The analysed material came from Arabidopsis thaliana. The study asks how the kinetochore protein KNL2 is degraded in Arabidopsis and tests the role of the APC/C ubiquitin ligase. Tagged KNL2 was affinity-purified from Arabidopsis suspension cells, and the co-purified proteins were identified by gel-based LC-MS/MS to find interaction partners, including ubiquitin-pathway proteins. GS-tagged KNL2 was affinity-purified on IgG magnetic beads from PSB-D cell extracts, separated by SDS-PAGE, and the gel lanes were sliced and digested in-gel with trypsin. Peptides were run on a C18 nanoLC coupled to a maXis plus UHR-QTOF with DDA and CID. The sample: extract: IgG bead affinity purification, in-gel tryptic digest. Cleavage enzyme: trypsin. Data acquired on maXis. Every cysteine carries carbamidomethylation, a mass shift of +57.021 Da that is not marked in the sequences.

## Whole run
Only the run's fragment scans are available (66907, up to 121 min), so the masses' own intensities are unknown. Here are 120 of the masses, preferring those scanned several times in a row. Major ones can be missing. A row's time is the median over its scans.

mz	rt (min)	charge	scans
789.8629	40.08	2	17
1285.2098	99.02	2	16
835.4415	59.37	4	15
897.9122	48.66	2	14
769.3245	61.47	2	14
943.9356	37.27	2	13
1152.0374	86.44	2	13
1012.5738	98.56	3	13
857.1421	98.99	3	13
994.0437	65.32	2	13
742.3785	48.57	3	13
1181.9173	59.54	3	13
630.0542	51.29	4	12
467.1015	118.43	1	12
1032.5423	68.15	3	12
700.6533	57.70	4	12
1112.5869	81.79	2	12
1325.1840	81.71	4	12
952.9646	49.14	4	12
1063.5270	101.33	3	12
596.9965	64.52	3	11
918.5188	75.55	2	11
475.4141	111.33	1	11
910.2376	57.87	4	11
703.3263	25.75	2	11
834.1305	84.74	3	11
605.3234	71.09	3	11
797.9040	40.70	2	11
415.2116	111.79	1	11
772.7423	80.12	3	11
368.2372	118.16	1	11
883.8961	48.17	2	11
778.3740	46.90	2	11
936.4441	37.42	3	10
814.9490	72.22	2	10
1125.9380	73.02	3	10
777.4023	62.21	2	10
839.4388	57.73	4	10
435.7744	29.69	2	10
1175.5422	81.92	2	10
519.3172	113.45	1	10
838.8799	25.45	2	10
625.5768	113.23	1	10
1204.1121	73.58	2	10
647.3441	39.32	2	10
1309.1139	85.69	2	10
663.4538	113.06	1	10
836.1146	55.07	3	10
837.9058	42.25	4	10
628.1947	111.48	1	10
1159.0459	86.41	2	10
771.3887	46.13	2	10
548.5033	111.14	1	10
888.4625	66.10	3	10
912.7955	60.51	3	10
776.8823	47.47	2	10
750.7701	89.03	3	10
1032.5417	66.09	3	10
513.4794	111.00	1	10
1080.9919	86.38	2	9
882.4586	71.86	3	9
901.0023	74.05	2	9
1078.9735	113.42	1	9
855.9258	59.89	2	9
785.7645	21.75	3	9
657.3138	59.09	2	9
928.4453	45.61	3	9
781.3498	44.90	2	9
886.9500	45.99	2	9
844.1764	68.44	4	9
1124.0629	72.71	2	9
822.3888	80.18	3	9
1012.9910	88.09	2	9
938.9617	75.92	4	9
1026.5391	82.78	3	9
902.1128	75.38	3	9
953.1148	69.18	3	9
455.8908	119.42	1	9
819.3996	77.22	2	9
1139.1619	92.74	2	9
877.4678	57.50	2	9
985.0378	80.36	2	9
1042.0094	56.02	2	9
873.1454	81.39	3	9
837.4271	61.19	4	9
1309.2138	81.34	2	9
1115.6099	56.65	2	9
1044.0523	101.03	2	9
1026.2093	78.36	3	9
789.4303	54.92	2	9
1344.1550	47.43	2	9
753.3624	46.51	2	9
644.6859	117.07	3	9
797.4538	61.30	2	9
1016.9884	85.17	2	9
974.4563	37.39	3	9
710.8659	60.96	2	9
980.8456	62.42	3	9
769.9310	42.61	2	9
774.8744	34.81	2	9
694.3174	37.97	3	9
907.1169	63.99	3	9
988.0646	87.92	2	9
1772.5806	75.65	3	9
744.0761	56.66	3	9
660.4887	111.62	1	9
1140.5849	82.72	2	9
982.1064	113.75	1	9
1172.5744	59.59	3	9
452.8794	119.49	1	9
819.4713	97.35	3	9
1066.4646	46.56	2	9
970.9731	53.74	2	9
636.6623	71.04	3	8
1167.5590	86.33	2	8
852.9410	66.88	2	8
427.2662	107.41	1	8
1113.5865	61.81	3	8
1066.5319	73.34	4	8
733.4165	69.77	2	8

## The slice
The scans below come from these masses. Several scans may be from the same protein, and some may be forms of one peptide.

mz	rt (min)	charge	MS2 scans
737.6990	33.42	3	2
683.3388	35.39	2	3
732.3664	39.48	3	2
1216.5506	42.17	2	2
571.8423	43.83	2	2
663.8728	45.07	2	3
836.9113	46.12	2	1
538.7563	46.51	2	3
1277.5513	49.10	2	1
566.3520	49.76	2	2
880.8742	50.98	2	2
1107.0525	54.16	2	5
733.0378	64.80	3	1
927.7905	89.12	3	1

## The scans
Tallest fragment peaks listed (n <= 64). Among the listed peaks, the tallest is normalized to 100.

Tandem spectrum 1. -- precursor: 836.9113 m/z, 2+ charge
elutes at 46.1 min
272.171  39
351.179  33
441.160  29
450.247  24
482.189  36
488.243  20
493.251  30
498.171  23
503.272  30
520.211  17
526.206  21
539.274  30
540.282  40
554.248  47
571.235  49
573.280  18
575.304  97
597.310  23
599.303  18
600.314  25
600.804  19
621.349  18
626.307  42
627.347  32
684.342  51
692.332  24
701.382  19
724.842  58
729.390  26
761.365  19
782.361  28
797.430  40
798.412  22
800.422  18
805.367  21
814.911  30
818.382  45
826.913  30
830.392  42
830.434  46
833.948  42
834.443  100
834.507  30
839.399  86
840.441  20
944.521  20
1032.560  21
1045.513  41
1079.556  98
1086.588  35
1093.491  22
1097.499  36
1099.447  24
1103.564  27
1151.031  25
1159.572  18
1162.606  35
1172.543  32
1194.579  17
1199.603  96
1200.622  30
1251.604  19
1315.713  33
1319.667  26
Best candidate: LSEGSPLMEQLSEPR (0.90)
Protein: Kinesin-like protein KIN-7K, chloroplastic (KIN7K, F4J8L3)
Explained peaks: 272.171 y(2); 488.243 y(4); 729.390 y(6); 1199.603 y(10); 600.314 y(10)++
Looks chimeric with: VQLDSICSNELGDPNAISEVHGR, charge 3, m/z 837.40; its peaks: 597.310 y(5); 684.342 y(6); 797.430 y(7); 1079.556 y(10); 1194.579 y(11); 1251.604 y(12)

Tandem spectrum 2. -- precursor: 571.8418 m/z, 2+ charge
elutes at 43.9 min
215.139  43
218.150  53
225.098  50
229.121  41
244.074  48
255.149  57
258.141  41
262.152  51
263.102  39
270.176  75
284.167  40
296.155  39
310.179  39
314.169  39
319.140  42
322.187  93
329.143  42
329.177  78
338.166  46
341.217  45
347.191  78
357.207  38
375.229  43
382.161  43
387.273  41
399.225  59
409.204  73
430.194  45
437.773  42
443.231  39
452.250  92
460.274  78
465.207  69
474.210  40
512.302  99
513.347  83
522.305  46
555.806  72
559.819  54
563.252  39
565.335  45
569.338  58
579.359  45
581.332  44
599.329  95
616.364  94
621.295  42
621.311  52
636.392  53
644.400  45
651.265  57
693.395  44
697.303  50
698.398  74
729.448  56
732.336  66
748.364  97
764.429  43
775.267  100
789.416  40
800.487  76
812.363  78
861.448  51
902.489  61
Best candidate: TLQALGVLEAK (0.99)
Protein: PROP1-like PPR domain-containing protein (At1g19520, A0A654ECT9)
Explained peaks: 218.150 y(2); 347.191 y(3); 460.274 y(4); 616.364 y(6); 729.448 y(7); 800.487 y(8); 215.139 b(2)

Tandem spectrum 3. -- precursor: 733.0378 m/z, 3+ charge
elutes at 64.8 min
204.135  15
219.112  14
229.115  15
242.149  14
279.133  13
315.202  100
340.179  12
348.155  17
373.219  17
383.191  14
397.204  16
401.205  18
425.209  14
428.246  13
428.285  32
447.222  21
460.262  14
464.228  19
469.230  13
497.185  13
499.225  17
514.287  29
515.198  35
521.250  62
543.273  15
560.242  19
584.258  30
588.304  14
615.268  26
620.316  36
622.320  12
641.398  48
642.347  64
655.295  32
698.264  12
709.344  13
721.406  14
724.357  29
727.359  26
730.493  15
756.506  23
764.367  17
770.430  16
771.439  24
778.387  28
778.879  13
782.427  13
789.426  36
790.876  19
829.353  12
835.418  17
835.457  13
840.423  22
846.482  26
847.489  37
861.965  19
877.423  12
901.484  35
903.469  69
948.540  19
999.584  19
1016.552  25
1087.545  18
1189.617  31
Best candidate: VDVSLQPEELDAMENVLPAK (0.90)
Protein: Proline-rich spliceosome-associated (PSP) family protein (At4g21660, A0A1P8B4Y6)
Explained peaks: 315.202 y(3); 428.285 y(4); 641.398 y(6); 770.430 y(7); 901.484 y(8); 1087.545 y(10); 778.387 y(14)++; 401.205 b(4); 514.287 b(5); 642.347 b(6); 383.191 b(4)-H2O; 727.359 precursor-NH3+++; 469.230 int. PEEL; 584.258 int. PEELD; 655.295 int. PEELDA
Looks chimeric with: AFEVLNSLEVWR, charge 2, m/z 731.89; its peaks: 219.112 b(2); 348.155 b(3); 447.222 b(4); 789.426 y(6); 903.469 y(7); 1016.552 y(8)

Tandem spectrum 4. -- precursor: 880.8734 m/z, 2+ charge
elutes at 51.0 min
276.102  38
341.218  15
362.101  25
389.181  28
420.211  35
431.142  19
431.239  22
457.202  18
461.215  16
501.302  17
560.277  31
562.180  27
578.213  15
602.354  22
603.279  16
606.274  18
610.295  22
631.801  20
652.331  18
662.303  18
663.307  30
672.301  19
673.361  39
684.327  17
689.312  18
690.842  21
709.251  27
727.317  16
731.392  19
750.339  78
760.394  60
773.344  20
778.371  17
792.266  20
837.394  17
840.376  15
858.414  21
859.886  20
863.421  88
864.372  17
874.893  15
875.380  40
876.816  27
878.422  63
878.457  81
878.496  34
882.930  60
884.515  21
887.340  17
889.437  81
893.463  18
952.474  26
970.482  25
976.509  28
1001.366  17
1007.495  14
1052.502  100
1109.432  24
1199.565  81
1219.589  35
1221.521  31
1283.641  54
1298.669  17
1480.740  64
Best candidate: MDDAEFYESLEQQR (0.99)
Protein: PROP1-like PPR domain-containing protein (At1g19520, A0A654ECT9)
Explained peaks: 431.239 y(3); 560.277 y(4); 673.361 y(5); 760.394 y(6); 889.437 y(7); 1052.502 y(8); 1199.565 y(9); 362.101 b(3); 562.180 b(5); 709.251 b(6); 431.142 int. DDAE

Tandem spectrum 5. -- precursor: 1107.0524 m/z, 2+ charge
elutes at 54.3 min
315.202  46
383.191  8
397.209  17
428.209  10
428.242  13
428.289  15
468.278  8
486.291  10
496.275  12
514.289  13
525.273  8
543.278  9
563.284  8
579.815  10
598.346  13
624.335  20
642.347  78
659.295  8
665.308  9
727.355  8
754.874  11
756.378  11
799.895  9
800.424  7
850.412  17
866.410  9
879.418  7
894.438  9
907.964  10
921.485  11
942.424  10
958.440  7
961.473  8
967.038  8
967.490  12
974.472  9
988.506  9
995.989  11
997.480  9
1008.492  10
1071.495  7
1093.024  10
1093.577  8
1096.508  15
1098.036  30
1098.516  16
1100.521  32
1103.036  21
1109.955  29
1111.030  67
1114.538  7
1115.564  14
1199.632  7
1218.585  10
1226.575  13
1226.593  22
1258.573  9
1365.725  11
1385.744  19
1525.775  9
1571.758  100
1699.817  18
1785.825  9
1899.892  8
Relative to scan 3, this peptide measures about 16.00 Da heavier. Shared peaks include scan 3's b(5), b(6), y(3) and y(4).
Best candidate: VDVSLQPEELDAM[Oxidation]ENVLPAK (0.90)
Protein: Proline-rich spliceosome-associated (PSP) family protein (At4g21660, A0A1P8B4Y6)
Explained peaks: 315.202 y(3); 428.289 y(4); 988.506 y(9); 1571.758 y(14); 1699.817 y(15); 850.412 y(15)++; 514.289 b(5); 642.347 b(6); 997.480 b(9); 1785.825 b(16); 543.278 y(10)-H2O++; 383.191 b(4)-H2O; 496.275 b(5)-H2O; 624.335 b(6)-H2O; 486.291 a(5); 1098.036 precursor-H2O++

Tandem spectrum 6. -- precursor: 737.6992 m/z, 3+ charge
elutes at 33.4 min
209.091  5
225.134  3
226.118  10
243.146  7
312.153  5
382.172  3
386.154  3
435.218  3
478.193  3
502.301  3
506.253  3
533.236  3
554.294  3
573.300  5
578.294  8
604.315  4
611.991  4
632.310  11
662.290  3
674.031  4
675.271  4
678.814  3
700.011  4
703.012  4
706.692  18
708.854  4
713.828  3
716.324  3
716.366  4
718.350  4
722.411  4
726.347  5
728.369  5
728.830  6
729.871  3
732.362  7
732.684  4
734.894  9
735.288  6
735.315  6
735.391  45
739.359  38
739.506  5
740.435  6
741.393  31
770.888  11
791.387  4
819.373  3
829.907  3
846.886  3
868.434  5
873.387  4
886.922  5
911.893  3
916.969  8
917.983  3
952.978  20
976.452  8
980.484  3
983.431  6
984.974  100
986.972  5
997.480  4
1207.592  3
Best candidate: NKPVDLSDM[Oxidation]VVEHVQQNSR (0.90)
Protein: Proline-rich spliceosome-associated (PSP) family protein (At4g21660, A0A1P8B4Y6)
Explained peaks: 632.310 y(5); 868.434 y(7); 997.480 y(8); 886.922 y(15)++; 984.974 y(17)++; 243.146 b(2); 554.294 b(5); 435.218 b(8)++; 952.978 y(17)-CH4SO++; 976.452 y(17)-NH3++; 225.134 b(2)-H2O; 226.118 b(2)-NH3; 716.366 precursor-CH4SO+++; 312.153 int. PVD

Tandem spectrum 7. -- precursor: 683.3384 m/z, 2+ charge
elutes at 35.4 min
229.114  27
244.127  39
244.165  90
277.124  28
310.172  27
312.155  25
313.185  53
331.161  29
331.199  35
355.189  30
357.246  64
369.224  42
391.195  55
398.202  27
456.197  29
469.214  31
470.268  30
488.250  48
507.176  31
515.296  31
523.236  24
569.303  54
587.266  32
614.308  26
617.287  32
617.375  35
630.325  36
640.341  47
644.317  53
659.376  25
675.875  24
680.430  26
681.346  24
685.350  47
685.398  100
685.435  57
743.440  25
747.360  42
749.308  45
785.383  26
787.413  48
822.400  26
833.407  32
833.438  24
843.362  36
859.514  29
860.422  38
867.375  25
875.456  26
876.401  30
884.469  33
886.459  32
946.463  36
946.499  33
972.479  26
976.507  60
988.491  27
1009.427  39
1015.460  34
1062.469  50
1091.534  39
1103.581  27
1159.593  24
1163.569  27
Best candidate: unknown

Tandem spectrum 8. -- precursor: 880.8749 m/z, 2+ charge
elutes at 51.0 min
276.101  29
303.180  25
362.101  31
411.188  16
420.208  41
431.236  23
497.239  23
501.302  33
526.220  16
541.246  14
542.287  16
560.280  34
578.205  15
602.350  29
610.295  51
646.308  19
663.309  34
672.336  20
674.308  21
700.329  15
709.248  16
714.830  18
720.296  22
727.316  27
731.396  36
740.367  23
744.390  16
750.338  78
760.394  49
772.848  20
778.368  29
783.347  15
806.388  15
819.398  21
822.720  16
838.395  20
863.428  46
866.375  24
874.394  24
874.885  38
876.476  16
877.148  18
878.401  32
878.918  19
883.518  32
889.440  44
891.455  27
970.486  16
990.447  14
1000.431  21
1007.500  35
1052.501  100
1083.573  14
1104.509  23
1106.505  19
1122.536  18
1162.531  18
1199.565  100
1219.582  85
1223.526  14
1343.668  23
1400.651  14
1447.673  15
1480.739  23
Same precursor as scan 4 and at about the same time. Shared peaks include that scan's b(3), b(6), y(3), y(4), y(6), y(7), y(8) and y(9).
Best candidate: MDDAEFYESLEQQR (0.99)
Protein: PROP1-like PPR domain-containing protein (At1g19520, A0A654ECT9)
Explained peaks: 303.180 y(2); 431.236 y(3); 560.280 y(4); 760.394 y(6); 889.440 y(7); 1052.501 y(8); 1199.565 y(9); 700.329 y(11)++; 362.101 b(3); 709.248 b(6)

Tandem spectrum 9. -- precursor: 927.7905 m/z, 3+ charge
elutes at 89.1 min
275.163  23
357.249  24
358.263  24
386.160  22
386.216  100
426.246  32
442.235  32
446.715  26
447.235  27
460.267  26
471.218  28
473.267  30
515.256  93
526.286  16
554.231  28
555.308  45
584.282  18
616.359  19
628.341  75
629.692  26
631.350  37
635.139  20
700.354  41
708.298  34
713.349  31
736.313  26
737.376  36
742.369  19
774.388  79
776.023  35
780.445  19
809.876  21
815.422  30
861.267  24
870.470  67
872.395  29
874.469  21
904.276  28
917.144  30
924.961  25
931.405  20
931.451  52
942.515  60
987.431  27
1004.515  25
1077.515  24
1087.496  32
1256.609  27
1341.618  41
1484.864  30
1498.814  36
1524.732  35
Best candidate: LESLQEGDDPSGLLAEWAELLEPNR (0.90)
Protein: PROP1-like PPR domain-containing protein (At1g19520, A0A654ECT9)
Explained peaks: 386.216 y(3); 515.256 y(4); 628.341 y(5); 870.470 y(7); 1256.609 y(10); 700.354 b(6); 872.395 b(8); 987.431 b(9); 1341.618 b(13)

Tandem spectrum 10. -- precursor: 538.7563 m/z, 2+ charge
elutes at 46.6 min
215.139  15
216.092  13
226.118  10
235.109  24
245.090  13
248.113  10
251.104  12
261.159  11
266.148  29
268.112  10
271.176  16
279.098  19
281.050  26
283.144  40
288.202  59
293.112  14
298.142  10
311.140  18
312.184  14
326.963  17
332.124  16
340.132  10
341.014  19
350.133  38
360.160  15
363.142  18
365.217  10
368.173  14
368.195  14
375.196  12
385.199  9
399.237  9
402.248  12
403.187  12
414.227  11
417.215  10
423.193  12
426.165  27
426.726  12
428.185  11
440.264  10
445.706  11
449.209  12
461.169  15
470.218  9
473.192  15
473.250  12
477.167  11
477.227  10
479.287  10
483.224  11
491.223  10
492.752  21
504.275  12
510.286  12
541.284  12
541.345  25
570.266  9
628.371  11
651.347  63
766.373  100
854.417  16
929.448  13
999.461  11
Best candidate: FYDFSEIR (0.99)
Protein: Dynamin-related protein 3A (DRP3A, Q8S944)
Explained peaks: 288.202 y(2); 504.275 y(4); 651.347 y(5); 766.373 y(6); 929.448 y(7); 311.140 b(2); 426.165 b(3); 271.176 y(2)-NH3; 399.237 y(3)-H2O; 283.144 a(2); 332.124 int. DFS-H2O; 350.133 int. DFS

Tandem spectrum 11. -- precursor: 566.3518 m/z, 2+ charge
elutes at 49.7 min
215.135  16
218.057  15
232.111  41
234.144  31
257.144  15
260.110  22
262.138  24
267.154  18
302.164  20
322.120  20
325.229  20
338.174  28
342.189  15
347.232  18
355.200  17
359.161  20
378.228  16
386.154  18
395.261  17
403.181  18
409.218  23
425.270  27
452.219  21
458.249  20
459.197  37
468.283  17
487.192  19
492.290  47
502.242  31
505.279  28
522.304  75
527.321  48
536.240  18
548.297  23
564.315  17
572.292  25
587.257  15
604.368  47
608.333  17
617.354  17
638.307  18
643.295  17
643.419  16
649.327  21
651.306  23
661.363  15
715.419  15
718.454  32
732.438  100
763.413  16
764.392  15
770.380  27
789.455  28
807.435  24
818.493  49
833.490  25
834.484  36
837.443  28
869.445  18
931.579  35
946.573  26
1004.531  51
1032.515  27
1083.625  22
Best candidate: SLLTLGTVISK (0.90)
Protein: Kinesin-like protein KIN-7K, chloroplastic (KIN7K, F4J8L3) (or a close relative)
Explained peaks: 234.144 y(2); 347.232 y(3); 604.368 y(6); 818.493 y(8); 931.579 y(9)

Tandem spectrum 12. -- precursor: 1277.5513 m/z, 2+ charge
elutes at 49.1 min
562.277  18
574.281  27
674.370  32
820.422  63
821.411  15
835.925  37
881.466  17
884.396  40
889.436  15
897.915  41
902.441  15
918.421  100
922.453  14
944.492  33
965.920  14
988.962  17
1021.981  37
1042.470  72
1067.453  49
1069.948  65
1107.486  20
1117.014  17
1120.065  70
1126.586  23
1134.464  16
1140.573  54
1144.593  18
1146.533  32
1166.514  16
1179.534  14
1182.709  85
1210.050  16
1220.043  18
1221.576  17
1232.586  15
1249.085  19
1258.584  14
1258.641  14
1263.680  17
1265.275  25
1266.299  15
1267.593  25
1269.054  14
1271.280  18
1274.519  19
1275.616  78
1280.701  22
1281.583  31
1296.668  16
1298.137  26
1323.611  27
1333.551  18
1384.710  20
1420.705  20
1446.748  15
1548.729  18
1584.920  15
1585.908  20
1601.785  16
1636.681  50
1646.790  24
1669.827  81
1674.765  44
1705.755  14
Best candidate: ESETVDGEVEEEGFVPSDEVESR (0.60) / something unlisted (0.40)
Protein: PROP1-like PPR domain-containing protein (At1g19520, A0A654ECT9), if the peptide is right
Explained peaks: 918.421 y(8); 1221.576 y(11); 1333.551 b(12); 1636.681 b(15); 1146.533 y(10)-H2O; 1269.054 precursor-NH3++

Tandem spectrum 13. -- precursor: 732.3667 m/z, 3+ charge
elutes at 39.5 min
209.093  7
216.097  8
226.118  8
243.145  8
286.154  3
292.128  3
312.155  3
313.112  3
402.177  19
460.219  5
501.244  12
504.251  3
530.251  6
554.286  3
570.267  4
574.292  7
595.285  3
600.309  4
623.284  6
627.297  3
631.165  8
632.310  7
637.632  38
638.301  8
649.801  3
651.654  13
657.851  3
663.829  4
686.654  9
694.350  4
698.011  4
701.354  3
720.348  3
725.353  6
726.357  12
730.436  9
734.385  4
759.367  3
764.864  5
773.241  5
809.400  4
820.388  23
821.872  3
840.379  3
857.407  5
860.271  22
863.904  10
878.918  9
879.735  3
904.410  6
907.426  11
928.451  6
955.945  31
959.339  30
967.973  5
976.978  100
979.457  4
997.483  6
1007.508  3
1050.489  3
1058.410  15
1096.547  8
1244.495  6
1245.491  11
Against scan 6, the neutral mass is about 16.00 Da lighter. The peaks in common include that scan's b(2), y(5) and y(8). Moved by the same mass, divided by the ion's charge: scan 6's y(15)++ to 878.918, y(17)++ to 976.978.
Best candidate: NKPVDLSDMVVEHVQQNSR (0.99)
Protein: Proline-rich spliceosome-associated (PSP) family protein (At4g21660, A0A1P8B4Y6)
Explained peaks: 504.251 y(4); 632.310 y(5); 997.483 y(8); 1096.547 y(9); 663.829 y(11)++; 764.864 y(13)++; 878.918 y(15)++; 928.451 y(16)++; 976.978 y(17)++; 651.654 y(17)+++; 694.350 y(18)+++; 243.145 b(2); 967.973 y(17)-H2O++; 226.118 b(2)-NH3; 726.357 precursor-H2O+++; 312.155 int. PVD; 627.297 int. PVDLSD

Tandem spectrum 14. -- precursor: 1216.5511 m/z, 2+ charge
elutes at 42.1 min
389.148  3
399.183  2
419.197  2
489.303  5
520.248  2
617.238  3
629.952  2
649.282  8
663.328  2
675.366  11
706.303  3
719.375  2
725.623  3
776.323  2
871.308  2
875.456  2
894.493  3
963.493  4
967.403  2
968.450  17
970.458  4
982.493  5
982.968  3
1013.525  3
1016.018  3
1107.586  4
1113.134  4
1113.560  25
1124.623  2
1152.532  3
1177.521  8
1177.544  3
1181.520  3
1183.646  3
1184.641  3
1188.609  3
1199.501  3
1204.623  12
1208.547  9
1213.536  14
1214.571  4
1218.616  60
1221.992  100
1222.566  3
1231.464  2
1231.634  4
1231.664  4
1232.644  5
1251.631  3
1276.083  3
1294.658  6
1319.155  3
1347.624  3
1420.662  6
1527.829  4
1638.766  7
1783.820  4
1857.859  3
Best candidate: EYNLEGSDTESTGSSSIGEQITK (0.90)
Protein: MICOS complex subunit MIC60, mitochondrial (MIC60, Q9ASV5)
Explained peaks: 489.303 y(4); 675.366 y(6); 1294.658 y(13); 1783.820 y(18); 649.282 b(5); 706.303 b(6); 389.148 b(3)-H2O

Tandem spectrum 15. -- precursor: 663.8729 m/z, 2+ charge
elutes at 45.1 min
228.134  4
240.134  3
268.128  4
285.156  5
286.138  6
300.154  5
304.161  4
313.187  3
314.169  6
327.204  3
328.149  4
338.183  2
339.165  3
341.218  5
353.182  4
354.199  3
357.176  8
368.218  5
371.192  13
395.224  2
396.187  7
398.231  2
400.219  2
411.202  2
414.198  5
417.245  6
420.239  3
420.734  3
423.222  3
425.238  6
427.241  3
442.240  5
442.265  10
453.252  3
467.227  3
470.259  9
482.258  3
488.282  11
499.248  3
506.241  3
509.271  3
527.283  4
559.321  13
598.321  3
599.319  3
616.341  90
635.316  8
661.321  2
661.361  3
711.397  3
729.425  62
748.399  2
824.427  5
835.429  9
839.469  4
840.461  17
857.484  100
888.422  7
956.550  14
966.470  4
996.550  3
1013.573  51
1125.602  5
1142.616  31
Best candidate: unassigned

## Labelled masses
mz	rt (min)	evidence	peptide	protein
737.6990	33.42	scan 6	NKPVDLSDM[Oxidation]VVEHVQQNSR	Proline-rich spliceosome-associated (PSP) family protein (A0A1P8B4Y6)
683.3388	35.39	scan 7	unlabelled	-
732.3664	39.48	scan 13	NKPVDLSDMVVEHVQQNSR	Proline-rich spliceosome-associated (PSP) family protein (A0A1P8B4Y6)
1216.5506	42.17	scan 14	EYNLEGSDTESTGSSSIGEQITK	MIC60
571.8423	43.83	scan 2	TLQALGVLEAK	PROP1-like PPR domain-containing protein (A0A654ECT9)
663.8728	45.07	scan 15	unlabelled	-
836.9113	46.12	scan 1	LSEGSPLMEQLSEPR	KIN7K
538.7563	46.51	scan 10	FYDFSEIR	DRP3A
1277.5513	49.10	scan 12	ESETVDGEVEEEGFVPSDEVESR (uncertain)	PROP1-like PPR domain-containing protein (A0A654ECT9), if the peptide is right
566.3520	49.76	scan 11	SLLTLGTVISK	KIN7K (or a close relative)
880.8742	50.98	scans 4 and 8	MDDAEFYESLEQQR	PROP1-like PPR domain-containing protein (A0A654ECT9)
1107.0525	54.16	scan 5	VDVSLQPEELDAM[Oxidation]ENVLPAK	Proline-rich spliceosome-associated (PSP) family protein (A0A1P8B4Y6)
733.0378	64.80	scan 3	VDVSLQPEELDAMENVLPAK	Proline-rich spliceosome-associated (PSP) family protein (A0A1P8B4Y6)
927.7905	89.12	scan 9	LESLQEGDDPSGLLAEWAELLEPNR	PROP1-like PPR domain-containing protein (A0A654ECT9)

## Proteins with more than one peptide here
- Scans 1 and 11: 2 peptides of Kinesin-like protein KIN-7K, chloroplastic (KIN7K, F4J8L3). These scans cover residues 319-329 and 595-609 of its 965 residues. 1 of the peptides could also come from a close relative.
- Scans 2, 4, 8 and 9: 3 peptides of PROP1-like PPR domain-containing protein (At1g19520, A0A654ECT9). These scans cover residues 224-237, 325-349 and 649-659 of its 725 residues. Scan 12 may belong here too.
- Scans 3, 5, 6 and 13: 2 peptides of Proline-rich spliceosome-associated (PSP) family protein (At4g21660, A0A1P8B4Y6). These scans cover residues 612-631 and 643-661 of its 678 residues.